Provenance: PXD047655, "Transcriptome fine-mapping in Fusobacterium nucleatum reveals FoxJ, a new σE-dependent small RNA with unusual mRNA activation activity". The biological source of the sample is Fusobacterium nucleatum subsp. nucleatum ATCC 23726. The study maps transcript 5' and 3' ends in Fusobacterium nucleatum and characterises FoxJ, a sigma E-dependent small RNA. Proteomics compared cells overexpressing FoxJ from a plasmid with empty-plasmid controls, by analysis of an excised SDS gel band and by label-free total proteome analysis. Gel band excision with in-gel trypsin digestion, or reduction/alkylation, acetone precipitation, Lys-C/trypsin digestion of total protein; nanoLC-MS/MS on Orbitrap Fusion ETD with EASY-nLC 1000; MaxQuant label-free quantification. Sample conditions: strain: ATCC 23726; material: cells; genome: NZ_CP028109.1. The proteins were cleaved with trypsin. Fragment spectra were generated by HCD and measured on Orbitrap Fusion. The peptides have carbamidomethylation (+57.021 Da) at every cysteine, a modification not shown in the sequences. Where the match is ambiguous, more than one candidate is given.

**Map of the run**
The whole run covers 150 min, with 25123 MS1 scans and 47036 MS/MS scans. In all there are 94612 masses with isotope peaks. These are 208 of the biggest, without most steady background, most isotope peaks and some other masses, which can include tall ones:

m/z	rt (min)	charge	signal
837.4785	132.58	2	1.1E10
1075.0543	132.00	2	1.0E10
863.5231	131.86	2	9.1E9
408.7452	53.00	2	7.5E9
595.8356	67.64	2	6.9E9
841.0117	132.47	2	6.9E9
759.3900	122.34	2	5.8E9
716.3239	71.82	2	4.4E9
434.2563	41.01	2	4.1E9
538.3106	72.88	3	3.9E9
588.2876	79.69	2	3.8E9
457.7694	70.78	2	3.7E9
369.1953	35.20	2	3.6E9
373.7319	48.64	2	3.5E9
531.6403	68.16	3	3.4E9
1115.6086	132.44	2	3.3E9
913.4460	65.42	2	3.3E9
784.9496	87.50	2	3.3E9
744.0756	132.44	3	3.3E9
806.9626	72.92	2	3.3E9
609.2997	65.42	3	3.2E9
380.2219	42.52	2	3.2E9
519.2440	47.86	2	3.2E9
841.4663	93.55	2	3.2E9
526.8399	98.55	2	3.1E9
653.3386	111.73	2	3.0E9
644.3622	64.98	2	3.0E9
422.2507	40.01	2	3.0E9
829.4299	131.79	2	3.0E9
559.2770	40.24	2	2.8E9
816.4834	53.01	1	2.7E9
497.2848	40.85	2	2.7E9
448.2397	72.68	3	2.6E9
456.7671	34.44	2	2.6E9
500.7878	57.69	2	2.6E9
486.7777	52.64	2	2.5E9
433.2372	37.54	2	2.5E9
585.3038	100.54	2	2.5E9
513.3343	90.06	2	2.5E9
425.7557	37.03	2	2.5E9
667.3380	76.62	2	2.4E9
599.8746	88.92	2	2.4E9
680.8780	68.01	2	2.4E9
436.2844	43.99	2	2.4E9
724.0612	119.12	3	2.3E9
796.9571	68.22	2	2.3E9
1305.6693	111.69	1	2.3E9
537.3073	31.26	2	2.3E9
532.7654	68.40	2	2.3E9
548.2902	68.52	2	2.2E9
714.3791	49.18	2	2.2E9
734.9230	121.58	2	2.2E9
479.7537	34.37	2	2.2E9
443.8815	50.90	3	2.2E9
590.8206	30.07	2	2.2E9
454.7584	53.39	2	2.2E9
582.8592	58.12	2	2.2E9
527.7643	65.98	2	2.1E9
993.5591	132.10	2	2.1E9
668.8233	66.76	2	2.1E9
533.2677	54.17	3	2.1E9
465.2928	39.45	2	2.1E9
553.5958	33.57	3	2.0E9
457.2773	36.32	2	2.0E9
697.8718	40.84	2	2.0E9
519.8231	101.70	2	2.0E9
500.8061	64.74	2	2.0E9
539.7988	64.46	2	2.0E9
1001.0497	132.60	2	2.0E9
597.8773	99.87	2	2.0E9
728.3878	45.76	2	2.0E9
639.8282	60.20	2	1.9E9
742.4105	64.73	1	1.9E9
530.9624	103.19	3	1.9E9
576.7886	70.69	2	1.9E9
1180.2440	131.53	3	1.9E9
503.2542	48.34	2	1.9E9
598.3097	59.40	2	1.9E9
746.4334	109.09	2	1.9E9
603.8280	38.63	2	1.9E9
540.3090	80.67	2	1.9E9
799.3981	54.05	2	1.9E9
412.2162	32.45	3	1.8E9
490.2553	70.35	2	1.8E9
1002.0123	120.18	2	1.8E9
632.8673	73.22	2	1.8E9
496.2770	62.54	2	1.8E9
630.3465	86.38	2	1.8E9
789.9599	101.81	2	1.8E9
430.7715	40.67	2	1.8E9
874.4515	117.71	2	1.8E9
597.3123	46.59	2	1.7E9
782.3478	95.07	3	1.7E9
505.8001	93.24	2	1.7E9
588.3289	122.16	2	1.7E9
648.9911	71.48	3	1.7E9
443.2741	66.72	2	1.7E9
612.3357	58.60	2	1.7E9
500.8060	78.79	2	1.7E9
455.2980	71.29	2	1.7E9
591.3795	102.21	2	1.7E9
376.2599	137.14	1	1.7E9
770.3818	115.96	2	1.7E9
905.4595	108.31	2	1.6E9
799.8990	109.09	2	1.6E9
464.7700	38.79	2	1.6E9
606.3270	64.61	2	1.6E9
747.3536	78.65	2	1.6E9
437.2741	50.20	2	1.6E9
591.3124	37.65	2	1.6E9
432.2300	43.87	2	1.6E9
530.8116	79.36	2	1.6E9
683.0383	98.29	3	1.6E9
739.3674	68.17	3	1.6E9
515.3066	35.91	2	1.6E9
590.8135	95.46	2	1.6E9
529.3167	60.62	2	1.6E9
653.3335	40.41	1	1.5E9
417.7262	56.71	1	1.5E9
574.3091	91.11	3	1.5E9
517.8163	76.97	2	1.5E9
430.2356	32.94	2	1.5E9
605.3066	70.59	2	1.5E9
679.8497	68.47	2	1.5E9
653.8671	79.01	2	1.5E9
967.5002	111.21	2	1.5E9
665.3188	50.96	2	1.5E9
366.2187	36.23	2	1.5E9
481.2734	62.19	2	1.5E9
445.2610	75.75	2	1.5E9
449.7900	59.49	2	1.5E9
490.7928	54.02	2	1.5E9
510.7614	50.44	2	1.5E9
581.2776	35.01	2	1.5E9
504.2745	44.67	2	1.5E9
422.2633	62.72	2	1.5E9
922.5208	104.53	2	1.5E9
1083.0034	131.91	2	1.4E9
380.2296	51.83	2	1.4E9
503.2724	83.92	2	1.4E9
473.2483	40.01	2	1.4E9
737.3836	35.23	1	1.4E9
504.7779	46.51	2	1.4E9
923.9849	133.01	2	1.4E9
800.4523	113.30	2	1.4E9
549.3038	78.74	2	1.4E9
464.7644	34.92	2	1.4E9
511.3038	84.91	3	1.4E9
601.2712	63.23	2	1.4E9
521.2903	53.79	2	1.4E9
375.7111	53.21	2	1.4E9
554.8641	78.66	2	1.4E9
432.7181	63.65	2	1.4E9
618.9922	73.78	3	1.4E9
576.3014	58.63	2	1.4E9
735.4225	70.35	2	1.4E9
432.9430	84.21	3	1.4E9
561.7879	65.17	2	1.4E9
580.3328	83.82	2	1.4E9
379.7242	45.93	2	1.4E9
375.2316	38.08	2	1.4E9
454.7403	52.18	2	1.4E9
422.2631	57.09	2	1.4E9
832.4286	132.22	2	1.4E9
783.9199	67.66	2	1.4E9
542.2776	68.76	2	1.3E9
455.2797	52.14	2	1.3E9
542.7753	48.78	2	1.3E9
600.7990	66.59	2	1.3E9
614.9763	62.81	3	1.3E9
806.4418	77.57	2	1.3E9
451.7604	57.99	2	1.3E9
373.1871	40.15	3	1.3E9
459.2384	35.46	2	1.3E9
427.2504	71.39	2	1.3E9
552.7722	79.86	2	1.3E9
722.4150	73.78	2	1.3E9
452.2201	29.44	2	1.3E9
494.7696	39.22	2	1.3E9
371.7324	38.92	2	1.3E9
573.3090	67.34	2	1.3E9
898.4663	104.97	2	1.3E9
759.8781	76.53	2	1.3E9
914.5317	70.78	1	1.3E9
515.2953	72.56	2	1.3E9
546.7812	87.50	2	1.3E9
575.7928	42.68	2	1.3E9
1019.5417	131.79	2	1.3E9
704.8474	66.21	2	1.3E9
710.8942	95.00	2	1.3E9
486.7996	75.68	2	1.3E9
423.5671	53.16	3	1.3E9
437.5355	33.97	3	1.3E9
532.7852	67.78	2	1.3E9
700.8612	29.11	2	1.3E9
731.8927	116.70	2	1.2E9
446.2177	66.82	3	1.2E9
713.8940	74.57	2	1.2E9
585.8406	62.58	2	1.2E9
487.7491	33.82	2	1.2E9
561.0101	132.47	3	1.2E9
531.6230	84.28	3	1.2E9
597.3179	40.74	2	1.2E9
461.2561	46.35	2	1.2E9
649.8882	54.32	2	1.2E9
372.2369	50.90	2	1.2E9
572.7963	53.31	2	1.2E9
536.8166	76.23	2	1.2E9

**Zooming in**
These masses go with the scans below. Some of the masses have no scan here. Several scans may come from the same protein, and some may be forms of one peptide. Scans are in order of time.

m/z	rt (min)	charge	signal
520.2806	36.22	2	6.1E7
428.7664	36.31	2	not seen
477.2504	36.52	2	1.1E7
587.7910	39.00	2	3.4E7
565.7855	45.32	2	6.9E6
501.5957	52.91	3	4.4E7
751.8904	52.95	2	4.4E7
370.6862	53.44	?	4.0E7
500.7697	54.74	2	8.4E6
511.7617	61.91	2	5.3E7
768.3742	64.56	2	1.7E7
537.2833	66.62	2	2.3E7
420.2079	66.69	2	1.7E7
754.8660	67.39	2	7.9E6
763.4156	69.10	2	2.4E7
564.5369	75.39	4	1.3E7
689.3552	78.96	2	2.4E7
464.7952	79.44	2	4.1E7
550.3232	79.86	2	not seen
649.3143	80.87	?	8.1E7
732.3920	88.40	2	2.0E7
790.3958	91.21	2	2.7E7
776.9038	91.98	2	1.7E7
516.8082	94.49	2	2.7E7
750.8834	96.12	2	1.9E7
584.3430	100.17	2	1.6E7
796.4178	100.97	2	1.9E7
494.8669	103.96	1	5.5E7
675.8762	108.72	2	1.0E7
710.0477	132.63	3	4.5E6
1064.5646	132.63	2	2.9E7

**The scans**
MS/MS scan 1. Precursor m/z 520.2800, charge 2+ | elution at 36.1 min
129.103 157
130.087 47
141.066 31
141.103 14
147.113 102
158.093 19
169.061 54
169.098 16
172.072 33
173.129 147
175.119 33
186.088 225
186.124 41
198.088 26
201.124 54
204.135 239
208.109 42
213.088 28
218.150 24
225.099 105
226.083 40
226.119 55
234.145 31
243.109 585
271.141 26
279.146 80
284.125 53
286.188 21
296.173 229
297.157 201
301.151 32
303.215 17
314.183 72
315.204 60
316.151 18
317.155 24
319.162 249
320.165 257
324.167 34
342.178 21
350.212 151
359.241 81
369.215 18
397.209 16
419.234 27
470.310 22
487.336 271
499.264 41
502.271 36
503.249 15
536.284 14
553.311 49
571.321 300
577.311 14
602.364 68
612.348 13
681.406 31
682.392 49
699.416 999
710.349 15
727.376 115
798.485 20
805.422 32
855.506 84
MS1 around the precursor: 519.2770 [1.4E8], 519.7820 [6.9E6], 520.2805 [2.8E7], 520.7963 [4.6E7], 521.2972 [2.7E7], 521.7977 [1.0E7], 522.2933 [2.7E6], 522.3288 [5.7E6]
Fragment annotation: 147.113 = y1 | 234.145 = y2 | 577.311 = b5 | 805.422 = b7 | 129.103 = y1-H2O | 130.087 = y1-NH3 | 502.271 = b4-H2O
Sequence: RYISGIDSK at M+1 (25%)
From: DNA polymerase I (polA, D5RBN6), if the peptide is right

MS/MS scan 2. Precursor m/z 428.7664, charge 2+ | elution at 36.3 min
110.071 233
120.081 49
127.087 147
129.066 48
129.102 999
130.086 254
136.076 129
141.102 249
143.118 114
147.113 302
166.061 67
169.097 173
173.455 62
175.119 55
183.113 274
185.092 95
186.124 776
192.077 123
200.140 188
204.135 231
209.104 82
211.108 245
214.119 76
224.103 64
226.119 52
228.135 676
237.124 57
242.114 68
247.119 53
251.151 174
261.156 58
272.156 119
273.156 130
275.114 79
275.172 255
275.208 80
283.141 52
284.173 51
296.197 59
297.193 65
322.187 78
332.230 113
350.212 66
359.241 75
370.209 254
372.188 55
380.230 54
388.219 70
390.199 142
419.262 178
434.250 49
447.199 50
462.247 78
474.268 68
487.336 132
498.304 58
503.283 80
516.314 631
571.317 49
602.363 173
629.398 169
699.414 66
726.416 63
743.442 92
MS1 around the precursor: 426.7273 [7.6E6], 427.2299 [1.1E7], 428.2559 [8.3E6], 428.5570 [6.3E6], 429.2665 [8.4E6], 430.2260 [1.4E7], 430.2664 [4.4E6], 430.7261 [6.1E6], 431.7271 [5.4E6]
Fragment annotation: 147.113 = y1 | 275.208 = y2 | 332.230 = y3 | 419.262 = y4 | 516.314 = y5 | 629.398 = y6 | 743.442 = y7 | 228.135 = b2 | 129.102 = y1-H2O | 130.086 = y1-NH3 | 498.304 = y5-H2O | 726.416 = y7-NH3 | 211.108 = b2-NH3 | 200.140 = a2 | 224.103 = PSG-H2O internal | 242.114 = PSG internal | 273.156 = SGK internal | 370.209 = PSGK internal
Sequence: LNLPSGKK (99%)
From: DNA polymerase I (polA, D5RBN6)

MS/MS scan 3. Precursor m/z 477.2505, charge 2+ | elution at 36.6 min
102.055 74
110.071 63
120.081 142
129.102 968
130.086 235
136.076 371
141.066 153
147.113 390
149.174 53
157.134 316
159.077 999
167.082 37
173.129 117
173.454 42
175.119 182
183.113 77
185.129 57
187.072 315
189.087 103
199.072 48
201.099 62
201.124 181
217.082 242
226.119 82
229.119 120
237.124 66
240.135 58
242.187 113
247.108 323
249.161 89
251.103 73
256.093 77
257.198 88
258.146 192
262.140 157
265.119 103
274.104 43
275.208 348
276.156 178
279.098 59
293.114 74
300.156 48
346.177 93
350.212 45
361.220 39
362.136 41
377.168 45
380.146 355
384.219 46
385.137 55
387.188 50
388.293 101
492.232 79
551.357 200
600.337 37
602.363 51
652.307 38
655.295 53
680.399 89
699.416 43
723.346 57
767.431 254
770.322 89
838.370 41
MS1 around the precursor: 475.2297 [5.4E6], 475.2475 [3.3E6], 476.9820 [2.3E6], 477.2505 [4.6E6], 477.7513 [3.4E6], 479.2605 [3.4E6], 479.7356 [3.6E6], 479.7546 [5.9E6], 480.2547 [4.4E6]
Fragment annotation: 147.113 = y1 | 275.208 = y2 | 388.293 = y3 | 551.357 = y4 | 680.399 = y5 | 767.431 = y6 | 384.219 = y6^2+ | 187.072 = b2 | 274.104 = b3 | 129.102 = y1-H2O | 130.086 = y1-NH3 | 257.198 = y2-H2O | 256.093 = b3-H2O | 385.137 = b4-H2O | 159.077 = a2 | 362.136 = SEY-H2O internal | 380.146 = SEY internal | 102.055 = immonium E | 136.076 = immonium Y
Sequence: DASEYIKK (99%)
From: DNA polymerase I (polA, D5RBN6)

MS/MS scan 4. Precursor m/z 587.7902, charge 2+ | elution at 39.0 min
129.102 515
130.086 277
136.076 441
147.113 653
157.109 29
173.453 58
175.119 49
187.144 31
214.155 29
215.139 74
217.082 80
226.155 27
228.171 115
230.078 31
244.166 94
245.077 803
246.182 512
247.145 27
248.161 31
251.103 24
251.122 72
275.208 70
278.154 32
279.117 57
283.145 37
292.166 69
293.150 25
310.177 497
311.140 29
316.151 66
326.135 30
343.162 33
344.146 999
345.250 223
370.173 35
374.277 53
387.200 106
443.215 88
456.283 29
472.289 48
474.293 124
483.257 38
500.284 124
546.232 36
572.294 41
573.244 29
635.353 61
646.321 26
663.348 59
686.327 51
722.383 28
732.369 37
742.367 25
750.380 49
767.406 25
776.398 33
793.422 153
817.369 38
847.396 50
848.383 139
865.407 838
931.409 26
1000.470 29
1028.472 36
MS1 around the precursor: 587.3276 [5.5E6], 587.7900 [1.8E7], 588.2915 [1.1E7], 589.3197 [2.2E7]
Fragment annotation: 147.113 = y1 | 310.177 = y2 | 387.200 = b3 | 500.284 = b4 | 663.348 = b5 | 750.380 = b6 | 865.407 = b7 | 1028.472 = b8 | 129.102 = y1-H2O | 130.086 = y1-NH3 | 292.166 = y2-H2O | 293.150 = y2-NH3 | 1000.470 = y8-H2O | 370.173 = b3-NH3 | 483.257 = b4-NH3 | 646.321 = b5-NH3 | 732.369 = b6-H2O | 847.396 = b7-H2O | 848.383 = b7-NH3 | 472.289 = a4 | 635.353 = a5 | 722.383 = a6 | 251.103 = YS internal | 136.076 = immonium Y
Sequence: RTEIYSDYK (99%)
From: DNA polymerase I (polA, D5RBN6)

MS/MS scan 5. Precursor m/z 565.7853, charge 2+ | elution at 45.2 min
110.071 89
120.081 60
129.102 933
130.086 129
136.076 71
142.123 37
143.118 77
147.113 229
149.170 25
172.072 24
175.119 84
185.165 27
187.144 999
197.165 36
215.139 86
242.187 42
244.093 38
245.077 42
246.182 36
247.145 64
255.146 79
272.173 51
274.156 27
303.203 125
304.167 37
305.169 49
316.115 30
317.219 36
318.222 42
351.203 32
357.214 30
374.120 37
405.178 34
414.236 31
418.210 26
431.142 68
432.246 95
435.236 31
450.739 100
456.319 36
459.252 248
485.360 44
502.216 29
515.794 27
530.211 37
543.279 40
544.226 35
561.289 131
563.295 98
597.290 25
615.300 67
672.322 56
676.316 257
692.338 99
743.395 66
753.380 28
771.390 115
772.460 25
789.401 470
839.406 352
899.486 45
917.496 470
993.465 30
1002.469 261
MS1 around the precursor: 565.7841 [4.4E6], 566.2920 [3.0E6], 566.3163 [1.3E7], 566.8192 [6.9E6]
Fragment annotation: 175.119 = y1 | 272.173 = y2 | 435.236 = y3 | 563.295 = y4 | 692.338 = y5 | 839.406 = y6 | 1002.469 = y7 | 255.146 = y2-NH3 | 418.210 = y3-NH3 | 274.156 = b2-H2O | 120.081 = immonium F | 136.076 = immonium Y
Sequence: KYFEQYPR (99%)
From: DNA polymerase I (polA, D5RBN6)
Probably co-isolated: TIKLDEEGVK (2+), giving 147.113 = y1 | 215.139 = b2 | 246.182 = y2 | 303.203 = y3 | 432.246 = y4 | 456.319 = b4 | 561.289 = y5 | 676.316 = y6 | 789.401 = y7 | 917.496 = y8

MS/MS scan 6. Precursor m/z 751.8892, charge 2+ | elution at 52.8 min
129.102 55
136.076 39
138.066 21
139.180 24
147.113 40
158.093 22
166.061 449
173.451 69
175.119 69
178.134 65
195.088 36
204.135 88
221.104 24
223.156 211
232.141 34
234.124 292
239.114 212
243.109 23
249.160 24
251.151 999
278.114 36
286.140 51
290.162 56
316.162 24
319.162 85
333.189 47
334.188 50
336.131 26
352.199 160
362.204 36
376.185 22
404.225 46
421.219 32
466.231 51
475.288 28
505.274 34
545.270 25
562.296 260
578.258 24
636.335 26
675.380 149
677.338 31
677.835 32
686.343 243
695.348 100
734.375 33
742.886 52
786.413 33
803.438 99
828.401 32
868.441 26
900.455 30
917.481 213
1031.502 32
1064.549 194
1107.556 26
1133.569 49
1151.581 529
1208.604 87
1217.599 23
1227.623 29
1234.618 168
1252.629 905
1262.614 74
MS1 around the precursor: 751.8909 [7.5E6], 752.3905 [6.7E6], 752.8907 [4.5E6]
Fragment annotation: 175.119 = y1 | 232.141 = y2 | 333.189 = y3 | 404.225 = y4 | 505.274 = y5 | 562.296 = y6 | 675.380 = y7 | 803.438 = y8 | 917.481 = y9 | 1064.549 = y10 | 1151.581 = y11 | 1252.629 = y12 | 695.348 = y13^2+ | 251.151 = b2 | 352.199 = b3 | 828.401 = b7 | 158.093 = y1-NH3 | 316.162 = y3-NH3 | 545.270 = y6-NH3 | 786.413 = y8-NH3 | 900.455 = y9-NH3 | 1133.569 = y11-H2O | 1234.618 = y12-H2O | 686.343 = y13-H2O^2+ | 334.188 = b3-H2O | 421.219 = b4-H2O | 223.156 = a2 | 742.886 = precursor-H2O^2+ | 221.104 = HT-H2O internal | 239.114 = HT internal | 243.109 = NQ internal
Sequence: IHTSFNQIGTATGR (99%)
From: DNA polymerase I (polA, D5RBN6)

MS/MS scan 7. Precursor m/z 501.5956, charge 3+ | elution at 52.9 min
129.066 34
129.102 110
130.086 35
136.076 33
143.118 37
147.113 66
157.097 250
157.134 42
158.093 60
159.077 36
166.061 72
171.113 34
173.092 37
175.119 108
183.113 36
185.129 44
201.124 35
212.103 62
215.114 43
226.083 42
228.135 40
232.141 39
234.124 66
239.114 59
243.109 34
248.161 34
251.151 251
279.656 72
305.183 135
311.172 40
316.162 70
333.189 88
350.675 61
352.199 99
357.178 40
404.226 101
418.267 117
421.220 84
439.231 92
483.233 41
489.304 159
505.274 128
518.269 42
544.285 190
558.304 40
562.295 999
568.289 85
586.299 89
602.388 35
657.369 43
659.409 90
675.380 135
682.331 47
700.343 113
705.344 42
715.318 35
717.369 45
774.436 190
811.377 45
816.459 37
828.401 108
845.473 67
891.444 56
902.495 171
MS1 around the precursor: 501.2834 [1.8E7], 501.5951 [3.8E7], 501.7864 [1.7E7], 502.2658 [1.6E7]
Same neutral mass as scan 6, at another charge and at about the same time. Shared peaks include scan 6's b7, y1, y2, y3, y4, y5, y6 and y7.
Fragment annotation: 175.119 = y1 | 232.141 = y2 | 333.189 = y3 | 404.226 = y4 | 505.274 = y5 | 562.295 = y6 | 675.380 = y7 | 251.151 = b2 | 352.199 = b3 | 439.231 = b4 | 586.299 = b5 | 700.343 = b6 | 350.675 = b6^2+ | 828.401 = b7 | 158.093 = y1-NH3 | 215.114 = y2-NH3 | 316.162 = y3-NH3 | 544.285 = y6-H2O | 657.369 = y7-H2O | 421.220 = b4-H2O | 568.289 = b5-H2O | 682.331 = b6-H2O | 811.377 = b7-NH3 | 558.304 = a5 | 143.118 = IG-CO internal | 159.077 = GT internal | 171.113 = IG internal | 173.092 = TA internal | 239.114 = HT internal | 243.109 = NQ internal
Sequence: IHTSFNQIGTATGR (99%)
From: DNA polymerase I (polA, D5RBN6)
Probably co-isolated: VGADGIALGTK (2+), giving 147.113 = y1 | 157.097 = b2 | 228.135 = b3 | 248.161 = y2 | 305.183 = y3 | 418.267 = y4 | 489.304 = y5 | 602.388 = y6 | 659.409 = y7 | 774.436 = y8 | 845.473 = y9 | 902.495 = y10

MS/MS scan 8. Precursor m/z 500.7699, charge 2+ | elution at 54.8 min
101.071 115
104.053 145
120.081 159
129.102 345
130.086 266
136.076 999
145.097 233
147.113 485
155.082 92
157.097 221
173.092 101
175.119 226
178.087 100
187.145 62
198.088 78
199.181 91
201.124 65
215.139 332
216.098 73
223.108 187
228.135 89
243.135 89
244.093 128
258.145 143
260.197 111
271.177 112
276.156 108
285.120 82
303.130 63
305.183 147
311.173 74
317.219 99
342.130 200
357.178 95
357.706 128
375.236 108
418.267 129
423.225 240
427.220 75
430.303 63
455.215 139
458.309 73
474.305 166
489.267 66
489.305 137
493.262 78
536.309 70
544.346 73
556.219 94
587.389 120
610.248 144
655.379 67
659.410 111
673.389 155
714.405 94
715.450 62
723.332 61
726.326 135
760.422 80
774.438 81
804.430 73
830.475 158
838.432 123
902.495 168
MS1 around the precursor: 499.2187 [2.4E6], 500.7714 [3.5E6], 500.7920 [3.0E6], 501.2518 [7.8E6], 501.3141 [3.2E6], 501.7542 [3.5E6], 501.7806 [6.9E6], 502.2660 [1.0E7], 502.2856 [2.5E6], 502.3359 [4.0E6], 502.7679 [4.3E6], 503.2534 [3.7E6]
Fragment annotation: 147.113 = y1 | 260.197 = y2 | 714.405 = y6 | 357.706 = y6^2+ | 216.098 = b2 | 129.102 = y1-H2O | 130.086 = y1-NH3 | 198.088 = b2-H2O | 610.248 = b6-H2O | 723.332 = b7-H2O | 101.071 = a1
Sequence: QSAPEDLIK (98%)
From: DNA polymerase I (polA, D5RBN6)
Probably co-isolated: VGADGIALGTK (2+), giving 157.097 = b2 | 228.135 = b3 | 305.183 = y3 | 418.267 = y4 | 489.305 = y5 | 659.410 = y7 | 774.438 = y8 | 902.495 = y10

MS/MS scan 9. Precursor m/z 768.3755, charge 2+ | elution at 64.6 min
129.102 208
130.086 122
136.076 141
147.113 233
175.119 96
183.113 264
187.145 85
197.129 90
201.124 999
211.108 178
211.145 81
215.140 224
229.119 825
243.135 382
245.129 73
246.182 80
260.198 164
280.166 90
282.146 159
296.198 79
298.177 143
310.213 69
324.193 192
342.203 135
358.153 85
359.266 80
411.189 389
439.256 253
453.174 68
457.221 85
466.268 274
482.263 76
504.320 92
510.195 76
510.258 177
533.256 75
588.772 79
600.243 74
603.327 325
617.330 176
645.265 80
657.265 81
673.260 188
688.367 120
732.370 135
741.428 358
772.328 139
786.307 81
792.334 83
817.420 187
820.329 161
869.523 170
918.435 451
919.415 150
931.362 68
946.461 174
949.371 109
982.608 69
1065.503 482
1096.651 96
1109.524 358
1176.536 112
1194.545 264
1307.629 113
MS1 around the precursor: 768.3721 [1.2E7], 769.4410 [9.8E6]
Fragment annotation: 147.113 = y1 | 246.182 = y2 | 466.268 = y4 | 603.327 = y5 | 732.370 = y6 | 918.435 = y8 | 1065.503 = y9 | 533.256 = y9^2+ | 1194.545 = y10 | 1307.629 = y11 | 229.119 = b2 | 342.203 = b3 | 129.102 = y1-H2O | 130.086 = y1-NH3 | 1176.536 = y10-H2O | 588.772 = y10-H2O^2+ | 211.108 = b2-H2O | 324.193 = b3-H2O | 201.124 = a2 | 215.140 = IE-CO internal | 243.135 = IE internal | 358.153 = HGY internal | 453.174 = GEEH internal | 457.221 = HGYV internal | 136.076 = immonium Y
Sequence: EVIEFGEEHGYVK (99%)
From: DNA polymerase I (polA, D5RBN6)

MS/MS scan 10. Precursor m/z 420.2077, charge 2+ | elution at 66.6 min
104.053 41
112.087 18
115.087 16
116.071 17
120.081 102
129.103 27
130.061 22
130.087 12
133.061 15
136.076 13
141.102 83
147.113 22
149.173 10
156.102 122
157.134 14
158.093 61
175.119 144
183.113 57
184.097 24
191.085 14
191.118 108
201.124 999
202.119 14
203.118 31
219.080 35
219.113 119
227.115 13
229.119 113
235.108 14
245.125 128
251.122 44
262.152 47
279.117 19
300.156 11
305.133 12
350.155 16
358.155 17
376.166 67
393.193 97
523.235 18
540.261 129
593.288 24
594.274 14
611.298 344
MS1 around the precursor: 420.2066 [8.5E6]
Fragment annotation: 175.119 = y1 | 262.152 = y2 | 393.193 = y3 | 540.261 = y4 | 611.298 = y5 | 229.119 = b2 | 300.156 = b3 | 158.093 = y1-NH3 | 245.125 = y2-NH3 | 376.166 = y3-NH3 | 523.235 = y4-NH3 | 593.288 = y5-H2O | 594.274 = y5-NH3 | 201.124 = a2 | 191.085 = MS-CO internal | 191.118 = AF-CO internal | 219.080 = MS internal | 219.113 = AF internal | 251.122 = FM-CO internal | 279.117 = FM internal | 350.155 = AFM internal | 104.053 = immonium M | 112.087 = immonium R-NH3 | 120.081 = immonium F
Sequence: DIAFMSR (99%)
From: DNA polymerase I (polA, D5RBN6)

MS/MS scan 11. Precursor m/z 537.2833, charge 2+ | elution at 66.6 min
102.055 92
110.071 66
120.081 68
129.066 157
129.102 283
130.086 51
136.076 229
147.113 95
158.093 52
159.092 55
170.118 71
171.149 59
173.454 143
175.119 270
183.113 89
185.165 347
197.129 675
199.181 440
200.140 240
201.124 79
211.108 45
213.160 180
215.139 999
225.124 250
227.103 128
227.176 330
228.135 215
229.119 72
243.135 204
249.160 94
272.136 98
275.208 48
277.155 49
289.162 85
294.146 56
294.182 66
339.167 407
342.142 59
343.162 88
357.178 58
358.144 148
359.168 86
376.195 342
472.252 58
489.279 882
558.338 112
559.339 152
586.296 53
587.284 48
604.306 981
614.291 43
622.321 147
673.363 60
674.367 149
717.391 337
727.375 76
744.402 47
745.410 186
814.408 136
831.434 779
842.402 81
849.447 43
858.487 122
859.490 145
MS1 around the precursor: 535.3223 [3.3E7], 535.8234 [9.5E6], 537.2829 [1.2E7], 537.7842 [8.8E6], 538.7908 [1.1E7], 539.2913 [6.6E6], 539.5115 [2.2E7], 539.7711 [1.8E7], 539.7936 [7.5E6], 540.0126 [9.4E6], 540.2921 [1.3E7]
Fragment annotation: 175.119 = y1 | 289.162 = y2 | 376.195 = y3 | 489.279 = y4 | 604.306 = y5 | 717.391 = y6 | 831.434 = y7 | 243.135 = b2 | 357.178 = b3 | 158.093 = y1-NH3 | 272.136 = y2-NH3 | 359.168 = y3-NH3 | 472.252 = y4-NH3 | 586.296 = y5-H2O | 587.284 = y5-NH3 | 294.146 = y5-NH3^2+ | 814.408 = y7-NH3 | 225.124 = b2-H2O | 339.167 = b3-H2O | 102.055 = a1 | 215.139 = a2 | 183.113 = LS-H2O internal | 200.140 = IN-CO internal | 201.124 = LS internal | 228.135 = IN internal | 229.119 = LD internal | 343.162 = NLD internal
Sequence: EINLDLSNR (99%)
From: DNA polymerase I (polA, D5RBN6)

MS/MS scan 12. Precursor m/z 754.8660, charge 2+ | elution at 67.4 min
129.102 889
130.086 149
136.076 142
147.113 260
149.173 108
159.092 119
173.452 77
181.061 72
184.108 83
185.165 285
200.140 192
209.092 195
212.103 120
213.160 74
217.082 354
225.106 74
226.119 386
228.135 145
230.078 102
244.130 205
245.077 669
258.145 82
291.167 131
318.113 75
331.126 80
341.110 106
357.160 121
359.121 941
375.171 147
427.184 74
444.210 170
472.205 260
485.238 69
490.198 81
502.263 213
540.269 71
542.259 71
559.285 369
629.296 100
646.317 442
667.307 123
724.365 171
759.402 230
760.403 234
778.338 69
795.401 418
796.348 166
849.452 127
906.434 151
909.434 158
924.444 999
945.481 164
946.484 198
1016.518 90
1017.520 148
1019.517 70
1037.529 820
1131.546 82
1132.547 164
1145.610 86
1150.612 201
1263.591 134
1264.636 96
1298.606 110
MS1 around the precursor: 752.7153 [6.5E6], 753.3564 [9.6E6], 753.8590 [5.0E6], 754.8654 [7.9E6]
Fragment annotation: 147.113 = y1 | 724.365 = y5 | 795.401 = y6 | 924.444 = y7 | 1037.529 = y8 | 1150.612 = y9 | 245.077 = b2 | 359.121 = b3 | 472.205 = b4 | 129.102 = y1-H2O | 130.086 = y1-NH3 | 258.145 = y2-H2O | 906.434 = y7-H2O | 1019.517 = y8-H2O | 341.110 = b3-H2O | 217.082 = a2 | 331.126 = a3 | 444.210 = a4 | 200.140 = NL-CO internal | 228.135 = NL internal | 136.076 = immonium Y
Sequence: DENLIEAYREEK (99%)
From: DNA polymerase I (polA, D5RBN6)
Probably co-isolated: DKMDAWLSGPNGSK (2+), giving 244.130 = b2 | 291.167 = y3 | 375.171 = b3 | 490.198 = b4 | 502.263 = y5 | 559.285 = y6 | 646.317 = y7 | 759.402 = y8 | 945.481 = y9 | 1016.518 = y10 | 1131.546 = y11

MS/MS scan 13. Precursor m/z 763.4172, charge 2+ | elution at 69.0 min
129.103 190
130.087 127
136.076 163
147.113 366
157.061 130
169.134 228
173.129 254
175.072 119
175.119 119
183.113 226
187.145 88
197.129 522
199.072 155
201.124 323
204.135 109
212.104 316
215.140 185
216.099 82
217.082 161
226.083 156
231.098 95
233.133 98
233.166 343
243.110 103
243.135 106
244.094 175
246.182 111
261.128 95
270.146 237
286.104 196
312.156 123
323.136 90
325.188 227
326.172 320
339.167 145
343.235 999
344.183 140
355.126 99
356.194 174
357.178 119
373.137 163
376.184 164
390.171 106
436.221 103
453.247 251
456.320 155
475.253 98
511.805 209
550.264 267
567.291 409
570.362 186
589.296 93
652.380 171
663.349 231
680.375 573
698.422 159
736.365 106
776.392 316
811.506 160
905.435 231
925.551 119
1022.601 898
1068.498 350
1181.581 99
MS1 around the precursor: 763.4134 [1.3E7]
Fragment annotation: 147.113 = y1 | 246.182 = y2 | 343.235 = y3 | 456.320 = y4 | 570.362 = y5 | 698.422 = y6 | 811.506 = y7 | 925.551 = y8 | 1022.601 = y9 | 511.805 = y9^2+ | 201.124 = b2 | 129.103 = y1-H2O | 130.087 = y1-NH3 | 183.113 = b2-H2O | 270.146 = b3-H2O | 357.178 = b4-H2O | 173.129 = a2 | 325.188 = PNL internal | 356.194 = NLQ internal | 453.247 = PNLQ internal | 567.291 = PNLQN internal | 680.375 = PNLQNI internal
Sequence: LSSSEPNLQNIPVK (99%)
From: DNA polymerase I (polA, D5RBN6)

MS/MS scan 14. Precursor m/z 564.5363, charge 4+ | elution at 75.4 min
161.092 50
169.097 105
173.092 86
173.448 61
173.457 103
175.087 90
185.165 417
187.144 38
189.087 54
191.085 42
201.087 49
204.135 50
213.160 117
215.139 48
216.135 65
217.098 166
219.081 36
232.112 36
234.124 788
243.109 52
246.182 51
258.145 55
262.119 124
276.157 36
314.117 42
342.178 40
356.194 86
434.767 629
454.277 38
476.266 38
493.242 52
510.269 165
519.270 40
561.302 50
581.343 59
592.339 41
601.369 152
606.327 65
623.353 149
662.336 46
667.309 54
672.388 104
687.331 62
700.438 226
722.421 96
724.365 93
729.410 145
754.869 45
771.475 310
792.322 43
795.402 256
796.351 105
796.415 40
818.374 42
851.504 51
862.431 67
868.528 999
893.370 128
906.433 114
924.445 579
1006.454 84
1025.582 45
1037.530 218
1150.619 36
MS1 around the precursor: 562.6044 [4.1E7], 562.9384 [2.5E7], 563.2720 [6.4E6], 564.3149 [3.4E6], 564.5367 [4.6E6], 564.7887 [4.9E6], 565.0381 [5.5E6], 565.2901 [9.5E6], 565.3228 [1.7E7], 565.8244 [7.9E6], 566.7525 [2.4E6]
Compared with scan 12, the neutral mass is about 746.40 Da heavier. Recurring here: scan 12's y5, y6, y7, y8 and y9.
Fragment annotation: 276.157 = y2 | 561.302 = y4 | 724.365 = y5 | 795.402 = y6 | 924.445 = y7 | 1037.530 = y8 | 519.270 = y8^2+ | 1150.619 = y9 | 754.869 = y12^2+ | 213.160 = b2 | 862.431 = b8 | 258.145 = y2-H2O | 906.433 = y7-H2O | 510.269 = y8-H2O^2+ | 185.165 = a2
Sequence: VLTSMSKDENLIEAYREEK (99%)
From: DNA polymerase I (polA, D5RBN6)
Probably co-isolated: NFPAVNQIVK (2+), giving 246.182 = y2 | 262.119 = b2 | 601.369 = y5 | 700.438 = y6 | 771.475 = y7 | 868.528 = y8

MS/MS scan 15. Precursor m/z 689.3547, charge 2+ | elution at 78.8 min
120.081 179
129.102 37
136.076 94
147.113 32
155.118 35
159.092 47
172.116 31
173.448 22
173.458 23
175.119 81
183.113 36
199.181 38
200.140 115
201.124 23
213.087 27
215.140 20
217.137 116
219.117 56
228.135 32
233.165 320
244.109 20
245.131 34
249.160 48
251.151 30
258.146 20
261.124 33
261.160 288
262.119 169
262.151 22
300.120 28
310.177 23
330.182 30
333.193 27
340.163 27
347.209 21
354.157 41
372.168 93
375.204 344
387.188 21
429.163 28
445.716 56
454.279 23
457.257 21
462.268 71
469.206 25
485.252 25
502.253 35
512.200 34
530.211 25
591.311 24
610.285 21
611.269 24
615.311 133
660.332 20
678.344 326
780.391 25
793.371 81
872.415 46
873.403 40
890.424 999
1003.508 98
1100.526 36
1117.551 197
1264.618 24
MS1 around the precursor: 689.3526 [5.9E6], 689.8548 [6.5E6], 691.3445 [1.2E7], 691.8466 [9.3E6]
Fragment annotation: 175.119 = y1 | 262.151 = y2 | 462.268 = y4 | 591.311 = y5 | 678.344 = y6 | 793.371 = y7 | 890.424 = y8 | 445.716 = y8^2+ | 1003.508 = y9 | 502.253 = y9^2+ | 1117.551 = y10 | 1264.618 = y11 | 261.160 = b2 | 375.204 = b3 | 660.332 = y6-H2O | 872.415 = y8-H2O | 873.403 = y8-NH3 | 1100.526 = y10-NH3 | 233.165 = a2 | 347.209 = a3 | 183.113 = TV-H2O internal | 200.140 = NL-CO internal | 201.124 = TV internal | 213.087 = PD internal | 228.135 = NL internal | 262.119 = FN internal | 300.120 = PDS internal | 429.163 = PDSE internal | 530.211 = PDSET internal | 120.081 = immonium F
Sequence: IFNLPDSETVSR (99%)
From: DNA polymerase I (polA, D5RBN6)

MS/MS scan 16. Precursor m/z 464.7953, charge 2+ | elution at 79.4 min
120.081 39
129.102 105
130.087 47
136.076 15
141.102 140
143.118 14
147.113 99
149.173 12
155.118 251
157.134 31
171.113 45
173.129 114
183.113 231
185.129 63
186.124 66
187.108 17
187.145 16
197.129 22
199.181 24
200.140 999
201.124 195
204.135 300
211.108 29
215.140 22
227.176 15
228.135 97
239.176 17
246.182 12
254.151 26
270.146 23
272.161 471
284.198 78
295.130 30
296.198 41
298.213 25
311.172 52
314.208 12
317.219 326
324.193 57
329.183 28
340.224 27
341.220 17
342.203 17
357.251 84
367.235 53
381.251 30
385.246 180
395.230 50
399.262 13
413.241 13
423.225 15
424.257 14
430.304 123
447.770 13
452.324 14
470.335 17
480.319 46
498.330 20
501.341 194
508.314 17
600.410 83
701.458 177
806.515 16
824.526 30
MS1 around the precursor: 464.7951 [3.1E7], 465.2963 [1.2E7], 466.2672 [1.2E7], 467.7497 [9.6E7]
Fragment annotation: 147.113 = y1 | 204.135 = y2 | 317.219 = y3 | 430.304 = y4 | 501.341 = y5 | 600.410 = y6 | 701.458 = y7 | 228.135 = b2 | 329.183 = b3 | 129.102 = y1-H2O | 130.087 = y1-NH3 | 186.124 = y2-H2O | 187.108 = y2-NH3 | 399.262 = y8-NH3^2+ | 211.108 = b2-NH3 | 311.172 = b3-H2O | 200.140 = a2 | 143.118 = VA-CO internal | 157.134 = AL-CO internal | 171.113 = VA internal | 173.129 = TV-CO internal | 183.113 = TV-H2O internal | 185.129 = AL internal | 187.145 = IT-CO internal | 197.129 = IT-H2O internal | 199.181 = LL-CO internal | 201.124 = TV internal | 215.140 = IT internal | 227.176 = LL internal | 254.151 = TVA-H2O internal | 272.161 = TVA internal | 284.198 = VAL internal | 296.198 = ITV-H2O internal | 298.213 = ALL internal | 314.208 = ITV internal | 385.246 = ITVA internal
Sequence: NITVALLGK (99%)
From: DNA polymerase I (polA, D5RBN6)

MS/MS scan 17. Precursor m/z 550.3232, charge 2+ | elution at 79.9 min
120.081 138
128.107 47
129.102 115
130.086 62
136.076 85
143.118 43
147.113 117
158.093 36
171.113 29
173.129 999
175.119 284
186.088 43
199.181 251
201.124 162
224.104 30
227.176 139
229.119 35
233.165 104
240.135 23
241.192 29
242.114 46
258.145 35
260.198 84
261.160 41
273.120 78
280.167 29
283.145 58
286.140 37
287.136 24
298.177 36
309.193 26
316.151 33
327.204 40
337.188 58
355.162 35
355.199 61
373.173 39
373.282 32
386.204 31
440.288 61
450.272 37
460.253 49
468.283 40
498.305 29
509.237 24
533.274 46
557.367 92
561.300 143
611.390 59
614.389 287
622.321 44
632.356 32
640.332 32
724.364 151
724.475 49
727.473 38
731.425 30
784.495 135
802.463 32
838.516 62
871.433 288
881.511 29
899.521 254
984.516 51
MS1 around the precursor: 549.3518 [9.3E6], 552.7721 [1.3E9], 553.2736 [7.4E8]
Fragment annotation: 147.113 = y1 | 260.198 = y2 | 373.282 = y3 | 557.367 = y5 | 614.389 = y6 | 727.473 = y7 | 784.495 = y8 | 899.521 = y9 | 201.124 = b2 | 316.151 = b3 | 373.173 = b4 | 640.332 = b7 | 129.102 = y1-H2O | 130.086 = y1-NH3 | 881.511 = y9-H2O | 355.162 = b4-H2O | 622.321 = b7-H2O | 173.129 = a2 | 143.118 = GI-CO internal | 171.113 = GI internal | 224.104 = GPS-H2O internal | 229.119 = ID internal | 242.114 = GPS internal | 280.167 = PSL-H2O internal | 286.140 = IDG internal | 298.177 = PSL internal | 355.199 = IGPS internal
Sequence: SIDGIGPSLIK (99%)
From: DNA polymerase I (polA, D5RBN6)
Probably co-isolated: ILFYTGVER (2+), giving 175.119 = y1 | 227.176 = b2 | 460.253 = y4 | 561.300 = y5 | 724.364 = y6 | 871.433 = y7 | 984.516 = y8

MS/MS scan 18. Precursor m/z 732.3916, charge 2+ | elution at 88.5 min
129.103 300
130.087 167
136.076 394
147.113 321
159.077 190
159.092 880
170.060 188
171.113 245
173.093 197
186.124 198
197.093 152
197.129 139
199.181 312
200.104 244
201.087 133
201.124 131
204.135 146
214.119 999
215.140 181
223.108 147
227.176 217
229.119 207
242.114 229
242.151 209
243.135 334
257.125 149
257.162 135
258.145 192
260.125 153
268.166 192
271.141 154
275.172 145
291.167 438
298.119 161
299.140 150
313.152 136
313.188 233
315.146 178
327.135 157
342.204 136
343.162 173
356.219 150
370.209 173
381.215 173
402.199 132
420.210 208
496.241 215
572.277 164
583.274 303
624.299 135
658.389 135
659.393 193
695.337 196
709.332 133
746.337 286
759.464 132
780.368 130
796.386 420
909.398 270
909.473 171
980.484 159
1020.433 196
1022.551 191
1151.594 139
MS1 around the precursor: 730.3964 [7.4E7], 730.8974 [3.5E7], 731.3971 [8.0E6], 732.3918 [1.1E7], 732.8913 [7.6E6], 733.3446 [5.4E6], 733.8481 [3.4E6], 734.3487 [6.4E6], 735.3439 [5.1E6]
Fragment annotation: 147.113 = y1 | 381.215 = y3 | 496.241 = y4 | 624.299 = y5 | 695.337 = y6 | 796.386 = y7 | 909.473 = y8 | 1022.551 = y9 | 1151.594 = y10 | 214.119 = b2 | 313.188 = b3 | 129.103 = y1-H2O | 130.087 = y1-NH3 | 197.093 = b2-NH3 | 186.124 = a2 | 342.204 = VEL internal | 343.162 = NVE internal | 356.219 = ELI internal
Sequence: VNVELITAQDFSK (99%)
From: DNA polymerase I (polA, D5RBN6)
Probably co-isolated: AGIWQYYYESGK (2+), giving 204.135 = y2 | 242.151 = b3 | 291.167 = y3 | 420.210 = y4 | 583.274 = y5 | 746.337 = y6 | 909.398 = y7

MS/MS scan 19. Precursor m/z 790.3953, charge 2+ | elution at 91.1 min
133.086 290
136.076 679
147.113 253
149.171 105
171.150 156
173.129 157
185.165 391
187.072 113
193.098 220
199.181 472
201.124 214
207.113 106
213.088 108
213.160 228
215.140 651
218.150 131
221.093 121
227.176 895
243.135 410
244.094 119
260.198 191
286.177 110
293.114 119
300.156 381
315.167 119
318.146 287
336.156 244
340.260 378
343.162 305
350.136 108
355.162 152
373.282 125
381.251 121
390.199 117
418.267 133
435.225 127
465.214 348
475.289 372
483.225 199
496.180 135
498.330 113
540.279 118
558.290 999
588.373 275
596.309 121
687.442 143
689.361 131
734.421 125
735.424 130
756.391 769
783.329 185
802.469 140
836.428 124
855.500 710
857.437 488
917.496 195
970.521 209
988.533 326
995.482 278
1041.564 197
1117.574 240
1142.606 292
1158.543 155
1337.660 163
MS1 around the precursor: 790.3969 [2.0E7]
Fragment annotation: 147.113 = y1 | 218.150 = y2 | 418.267 = y4 | 475.289 = y5 | 588.373 = y6 | 687.442 = y7 | 802.469 = y8 | 917.496 = y9 | 988.533 = y10 | 1117.574 = y11 | 1337.660 = y13 | 243.135 = b2 | 300.156 = b3 | 201.124 = y2-NH3 | 970.521 = y10-H2O | 215.140 = a2 | 350.136 = EGY internal | 136.076 = immonium Y
Sequence: IEGYEADDVLGSLAK (99%)
From: DNA polymerase I (polA, D5RBN6)

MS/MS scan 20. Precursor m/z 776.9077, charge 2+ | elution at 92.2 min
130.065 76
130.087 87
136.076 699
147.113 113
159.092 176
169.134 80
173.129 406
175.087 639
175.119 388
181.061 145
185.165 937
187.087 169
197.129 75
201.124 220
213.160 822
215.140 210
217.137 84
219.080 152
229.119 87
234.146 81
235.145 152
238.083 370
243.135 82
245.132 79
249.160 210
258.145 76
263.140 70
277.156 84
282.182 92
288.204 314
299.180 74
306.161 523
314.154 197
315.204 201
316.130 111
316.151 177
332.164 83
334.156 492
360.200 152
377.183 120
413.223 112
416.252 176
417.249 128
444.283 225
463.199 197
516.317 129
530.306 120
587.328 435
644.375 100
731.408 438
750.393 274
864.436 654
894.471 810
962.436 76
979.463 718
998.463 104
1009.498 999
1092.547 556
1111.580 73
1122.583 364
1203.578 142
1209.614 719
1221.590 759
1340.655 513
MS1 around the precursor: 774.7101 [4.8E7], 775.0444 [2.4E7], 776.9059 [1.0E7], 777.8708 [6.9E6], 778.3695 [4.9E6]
Fragment annotation: 175.119 = y1 | 288.204 = y2 | 417.249 = y3 | 516.317 = y4 | 644.375 = y5 | 731.408 = y6 | 894.471 = y7 | 1009.498 = y8 | 1122.583 = y9 | 1209.614 = y10 | 1340.655 = y11 | 213.160 = b2 | 413.223 = b4-H2O | 185.165 = a2 | 173.129 = SI-CO internal | 201.124 = SI internal | 215.140 = EL-CO internal | 217.137 = LM-CO internal | 219.080 = MS internal | 229.119 = ID internal | 243.135 = EL internal | 245.132 = LM internal | 314.154 = LMS-H2O internal | 316.151 = SID internal | 332.164 = LMS internal | 136.076 = immonium Y
Sequence: VLMSIDYSQVELR (99%)
From: DNA polymerase I (polA, D5RBN6)
Probably co-isolated: FWEIDNYGGIGQR (2+), giving 334.156 = b2 | 360.200 = y3 | 463.199 = b3 | 530.306 = y5 | 587.328 = y6 | 750.393 = y7 | 864.436 = y8 | 979.463 = y9 | 1092.547 = y10 | 1221.590 = y11

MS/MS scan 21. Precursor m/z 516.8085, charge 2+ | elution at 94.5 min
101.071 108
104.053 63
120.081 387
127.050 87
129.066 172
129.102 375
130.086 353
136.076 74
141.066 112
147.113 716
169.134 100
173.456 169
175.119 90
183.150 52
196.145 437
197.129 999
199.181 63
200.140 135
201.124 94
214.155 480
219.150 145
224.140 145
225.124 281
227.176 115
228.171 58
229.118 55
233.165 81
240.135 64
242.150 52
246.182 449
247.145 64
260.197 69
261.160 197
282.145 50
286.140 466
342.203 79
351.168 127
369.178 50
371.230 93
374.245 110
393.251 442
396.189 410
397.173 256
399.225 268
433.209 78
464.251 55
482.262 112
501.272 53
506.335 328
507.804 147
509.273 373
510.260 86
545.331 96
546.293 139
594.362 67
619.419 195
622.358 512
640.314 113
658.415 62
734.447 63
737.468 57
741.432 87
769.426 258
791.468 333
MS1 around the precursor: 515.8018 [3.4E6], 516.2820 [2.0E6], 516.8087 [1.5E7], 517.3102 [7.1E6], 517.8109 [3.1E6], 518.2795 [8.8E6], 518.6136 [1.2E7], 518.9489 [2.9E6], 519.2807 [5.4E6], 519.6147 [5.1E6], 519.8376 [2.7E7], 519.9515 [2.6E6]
Fragment annotation: 147.113 = y1 | 246.182 = y2 | 393.251 = y3 | 506.335 = y4 | 619.419 = y5 | 734.447 = y6 | 791.468 = y7 | 242.150 = b2 | 129.102 = y1-H2O | 130.086 = y1-NH3 | 228.171 = y2-H2O | 224.140 = b2-H2O | 225.124 = b2-NH3 | 282.145 = b3-NH3 | 396.189 = b4-H2O | 397.173 = b4-NH3 | 509.273 = b5-H2O | 510.260 = b5-NH3 | 622.358 = b6-H2O | 769.426 = b7-H2O | 101.071 = a1 | 214.155 = a2 | 507.804 = precursor-H2O^2+ | 199.181 = IL-CO internal | 201.124 = DI-CO internal | 219.150 = FV-CO internal | 227.176 = IL internal | 229.118 = DI internal | 233.165 = LF-CO internal | 247.145 = FV internal | 261.160 = LF internal | 286.140 = LGD internal | 342.203 = DIL internal | 374.245 = ILF internal | 399.225 = LGDI internal | 120.081 = immonium F
Sequence: QLGDILFVK (99%)
From: DNA polymerase I (polA, D5RBN6)

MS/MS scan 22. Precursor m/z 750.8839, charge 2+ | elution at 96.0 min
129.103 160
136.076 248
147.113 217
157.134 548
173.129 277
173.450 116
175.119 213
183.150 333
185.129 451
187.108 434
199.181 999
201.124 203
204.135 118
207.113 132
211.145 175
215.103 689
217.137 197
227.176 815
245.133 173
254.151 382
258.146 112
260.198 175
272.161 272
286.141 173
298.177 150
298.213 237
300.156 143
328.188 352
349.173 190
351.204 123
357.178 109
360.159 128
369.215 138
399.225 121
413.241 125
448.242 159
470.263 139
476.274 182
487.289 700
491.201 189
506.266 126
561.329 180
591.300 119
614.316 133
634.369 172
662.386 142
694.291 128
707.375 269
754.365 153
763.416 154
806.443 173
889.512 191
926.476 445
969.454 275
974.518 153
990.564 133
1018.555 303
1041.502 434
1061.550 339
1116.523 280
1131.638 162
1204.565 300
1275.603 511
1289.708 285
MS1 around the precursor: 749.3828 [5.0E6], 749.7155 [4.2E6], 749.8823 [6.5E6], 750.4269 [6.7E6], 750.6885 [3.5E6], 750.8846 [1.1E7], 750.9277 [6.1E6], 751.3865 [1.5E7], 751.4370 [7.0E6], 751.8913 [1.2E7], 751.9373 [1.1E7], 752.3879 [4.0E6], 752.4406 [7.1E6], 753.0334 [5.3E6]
Fragment annotation: 147.113 = y1 | 476.274 = y4 | 591.300 = y5 | 754.365 = y6 | 969.454 = y8 | 1116.523 = y9 | 185.129 = b2 | 272.161 = b3 | 129.103 = y1-H2O | 258.146 = y2-H2O | 254.151 = b3-H2O | 157.134 = a2 | 136.076 = immonium Y
Sequence: ALSIFSQYDSLEK (99%)
From: DNA polymerase I (polA, D5RBN6)
Probably co-isolated: ILAYDYENFVVR (2+), giving 175.119 = y1 | 227.176 = b2 | 298.213 = b3 | 634.369 = y5 | 763.416 = y6 | 926.476 = y7 | 1041.502 = y8 | 1204.565 = y9 | 1275.603 = y10

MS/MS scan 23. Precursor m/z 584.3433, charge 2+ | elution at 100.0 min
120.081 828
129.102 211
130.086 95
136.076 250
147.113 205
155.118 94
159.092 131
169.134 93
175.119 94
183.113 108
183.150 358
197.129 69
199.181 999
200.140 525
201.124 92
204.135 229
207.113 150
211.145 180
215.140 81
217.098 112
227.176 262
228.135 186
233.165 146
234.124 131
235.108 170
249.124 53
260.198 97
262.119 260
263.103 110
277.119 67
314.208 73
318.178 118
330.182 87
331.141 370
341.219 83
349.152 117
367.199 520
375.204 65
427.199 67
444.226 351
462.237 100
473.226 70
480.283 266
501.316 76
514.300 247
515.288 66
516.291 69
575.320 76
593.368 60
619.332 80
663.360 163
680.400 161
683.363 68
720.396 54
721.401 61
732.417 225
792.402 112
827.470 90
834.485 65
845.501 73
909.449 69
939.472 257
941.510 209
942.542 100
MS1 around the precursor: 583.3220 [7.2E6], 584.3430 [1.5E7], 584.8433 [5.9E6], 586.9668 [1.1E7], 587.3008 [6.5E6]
Fragment annotation: 147.113 = y1 | 204.135 = y2 | 367.199 = y3 | 480.283 = y4 | 593.368 = y5 | 680.400 = y6 | 827.470 = y7 | 941.510 = y8 | 227.176 = b2 | 341.219 = b3 | 575.320 = b5 | 129.102 = y1-H2O | 130.086 = y1-NH3 | 199.181 = a2 | 183.113 = SI-H2O internal | 200.140 = IN-CO internal | 201.124 = SI internal | 207.113 = FS-CO internal | 217.098 = FS-H2O internal | 228.135 = IN internal | 234.124 = NF-CO internal | 235.108 = FS internal | 262.119 = NF internal | 314.208 = SII internal | 331.141 = NFS-H2O internal | 349.152 = NFS internal | 375.204 = INF internal | 462.237 = INFS internal | 120.081 = immonium F | 136.076 = immonium Y
Sequence: IINFSIIYGK (99%)
From: DNA polymerase I (polA, D5RBN6)

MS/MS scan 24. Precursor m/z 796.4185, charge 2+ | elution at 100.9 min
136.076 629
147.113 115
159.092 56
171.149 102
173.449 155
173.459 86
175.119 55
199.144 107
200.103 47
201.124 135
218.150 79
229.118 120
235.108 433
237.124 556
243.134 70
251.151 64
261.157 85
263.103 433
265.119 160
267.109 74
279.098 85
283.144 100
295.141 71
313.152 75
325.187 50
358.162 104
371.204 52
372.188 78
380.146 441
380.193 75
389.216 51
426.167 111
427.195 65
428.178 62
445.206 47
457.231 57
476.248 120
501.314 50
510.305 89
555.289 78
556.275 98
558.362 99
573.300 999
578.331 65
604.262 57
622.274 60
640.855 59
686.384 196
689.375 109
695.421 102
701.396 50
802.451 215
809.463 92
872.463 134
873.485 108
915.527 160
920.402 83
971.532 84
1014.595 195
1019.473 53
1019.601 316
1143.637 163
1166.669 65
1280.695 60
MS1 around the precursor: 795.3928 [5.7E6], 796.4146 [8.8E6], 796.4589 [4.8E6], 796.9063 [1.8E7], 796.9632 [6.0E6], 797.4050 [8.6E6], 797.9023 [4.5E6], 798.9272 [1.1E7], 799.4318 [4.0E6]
Fragment annotation: 147.113 = y1 | 218.150 = y2 | 558.362 = y6 | 695.421 = y7 | 809.463 = y8 | 1019.601 = y10 | 510.305 = y10^2+ | 1166.669 = y11 | 263.103 = b2 | 426.167 = b3 | 201.124 = y2-NH3 | 235.108 = a2 | 325.187 = PLN internal | 136.076 = immonium Y
Sequence: DFYFPLNHGGLLAK (99%)
From: DNA polymerase I (polA, D5RBN6)

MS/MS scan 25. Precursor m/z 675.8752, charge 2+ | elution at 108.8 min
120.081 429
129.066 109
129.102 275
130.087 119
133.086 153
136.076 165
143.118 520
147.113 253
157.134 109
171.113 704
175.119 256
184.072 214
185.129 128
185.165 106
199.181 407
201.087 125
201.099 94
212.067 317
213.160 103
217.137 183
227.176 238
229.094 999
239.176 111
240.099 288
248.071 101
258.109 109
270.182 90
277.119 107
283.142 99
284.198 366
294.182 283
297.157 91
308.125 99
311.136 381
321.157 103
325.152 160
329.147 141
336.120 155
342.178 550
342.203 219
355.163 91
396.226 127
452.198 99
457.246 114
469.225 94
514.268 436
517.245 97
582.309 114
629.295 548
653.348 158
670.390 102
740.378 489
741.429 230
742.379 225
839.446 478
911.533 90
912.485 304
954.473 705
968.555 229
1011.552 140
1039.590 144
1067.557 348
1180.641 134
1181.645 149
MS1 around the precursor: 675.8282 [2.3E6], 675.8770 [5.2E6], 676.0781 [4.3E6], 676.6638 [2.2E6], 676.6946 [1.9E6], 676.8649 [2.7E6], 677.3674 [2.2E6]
Fragment annotation: 175.119 = y1 | 469.225 = y3 | 582.309 = y4 | 653.348 = y5 | 740.378 = y6 | 839.446 = y7 | 954.473 = y8 | 1067.557 = y9 | 1180.641 = y10 | 171.113 = b2 | 284.198 = b3 | 321.157 = y2-NH3 | 452.198 = y3-NH3 | 143.118 = a2 | 342.203 = LLD internal | 136.076 = immonium Y | 1181.645 = y10 13C
Sequence: AVLLDVSAIMYR (99%)
From: DNA polymerase I (polA, D5RBN6)

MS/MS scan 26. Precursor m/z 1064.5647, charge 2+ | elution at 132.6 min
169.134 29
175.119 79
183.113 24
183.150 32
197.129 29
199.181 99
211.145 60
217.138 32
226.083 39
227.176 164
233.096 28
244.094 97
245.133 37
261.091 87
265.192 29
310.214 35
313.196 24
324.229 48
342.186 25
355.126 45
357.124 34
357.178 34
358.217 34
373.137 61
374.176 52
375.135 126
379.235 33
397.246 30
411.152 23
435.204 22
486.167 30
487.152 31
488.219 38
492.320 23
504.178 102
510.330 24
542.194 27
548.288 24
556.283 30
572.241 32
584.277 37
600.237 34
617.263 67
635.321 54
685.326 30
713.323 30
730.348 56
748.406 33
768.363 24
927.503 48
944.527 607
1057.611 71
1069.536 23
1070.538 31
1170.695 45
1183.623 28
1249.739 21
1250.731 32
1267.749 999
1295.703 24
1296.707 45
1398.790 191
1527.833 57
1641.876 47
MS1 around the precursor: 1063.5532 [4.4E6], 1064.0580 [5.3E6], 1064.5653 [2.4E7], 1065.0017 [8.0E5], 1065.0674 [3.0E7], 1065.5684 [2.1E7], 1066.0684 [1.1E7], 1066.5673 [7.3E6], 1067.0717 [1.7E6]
Fragment annotation: 175.119 = y1 | 435.204 = y3 | 548.288 = y4 | 635.321 = y5 | 748.406 = y6 | 944.527 = y8 | 1057.611 = y9 | 1170.695 = y10 | 1267.749 = y11 | 1398.790 = y12 | 1527.833 = y13 | 1641.876 = y14 | 227.176 = b2 | 358.217 = b3 | 730.348 = b6 | 927.503 = y8-NH3 | 1249.739 = y11-H2O | 1250.731 = y11-NH3 | 584.277 = b5-NH3 | 713.323 = b6-NH3 | 199.181 = a2 | 169.134 = PV-CO internal | 183.150 = PL-CO internal | 197.129 = PV internal | 211.145 = PL internal | 217.138 = LM-CO internal | 226.083 = EN-H2O internal | 233.096 = ME-CO internal | 244.094 = EN internal | 245.133 = LM internal | 261.091 = ME internal | 310.214 = IPV internal | 324.229 = PLI internal | 342.186 = MPL internal | 355.126 = ENE-H2O internal | 357.124 = MEN-H2O internal | 373.137 = ENE internal | 374.176 = LME internal | 375.135 = MEN internal | 397.246 = PVLS internal | 488.219 = LMEN internal | 504.178 = MENE internal | 510.330 = PVLSL internal
Sequence: ILMENEMPLIPVLSLMER (99%)
From: DNA polymerase I (polA, D5RBN6)

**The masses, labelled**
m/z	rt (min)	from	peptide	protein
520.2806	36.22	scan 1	RYISGIDSK at M+1 (only a guess)	polA, if the peptide is right
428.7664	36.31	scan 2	LNLPSGKK	polA
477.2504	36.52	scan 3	DASEYIKK	polA
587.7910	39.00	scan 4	RTEIYSDYK	polA
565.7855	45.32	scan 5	KYFEQYPR	polA
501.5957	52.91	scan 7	IHTSFNQIGTATGR	polA
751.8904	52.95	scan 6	IHTSFNQIGTATGR	polA
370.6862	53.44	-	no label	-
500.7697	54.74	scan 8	QSAPEDLIK	polA
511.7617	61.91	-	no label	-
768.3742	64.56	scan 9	EVIEFGEEHGYVK	polA
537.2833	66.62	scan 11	EINLDLSNR	polA
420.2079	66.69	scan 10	DIAFMSR	polA
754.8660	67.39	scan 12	DENLIEAYREEK	polA
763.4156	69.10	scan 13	LSSSEPNLQNIPVK	polA
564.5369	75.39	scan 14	VLTSMSKDENLIEAYREEK	polA
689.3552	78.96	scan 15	IFNLPDSETVSR	polA
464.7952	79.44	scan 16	NITVALLGK	polA
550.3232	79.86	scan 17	SIDGIGPSLIK	polA
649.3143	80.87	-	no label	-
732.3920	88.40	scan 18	VNVELITAQDFSK	polA
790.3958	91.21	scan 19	IEGYEADDVLGSLAK	polA
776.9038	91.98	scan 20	VLMSIDYSQVELR	polA
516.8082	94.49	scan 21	QLGDILFVK	polA
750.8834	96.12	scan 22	ALSIFSQYDSLEK	polA
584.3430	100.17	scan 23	IINFSIIYGK	polA
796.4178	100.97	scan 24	DFYFPLNHGGLLAK	polA
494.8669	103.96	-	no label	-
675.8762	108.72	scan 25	AVLLDVSAIMYR	polA
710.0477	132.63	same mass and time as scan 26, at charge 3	ILMENEMPLIPVLSLMER	polA
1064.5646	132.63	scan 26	ILMENEMPLIPVLSLMER	polA

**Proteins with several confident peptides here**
- Scans 2, 3, 4, 5, 6, 7, 8, 9, 10, 11, 12, 13, 14, 15, 16, 17, 18, 19, 20, 21, 22, 23, 24, 25 and 26: 24 peptides of DNA polymerase I (polA, D5RBN6). These scans cover residues 4-15, 65-73, 77-85, 104-118, 143-151, 203-215, 225-235, 242-248, 328-336, 378-391, 468-480, 508-525, 568-584, 637-664, 682-713, 723-734, 742-751, 766-780 and 787-799 of its 911 residues. Scan 1 may belong here too.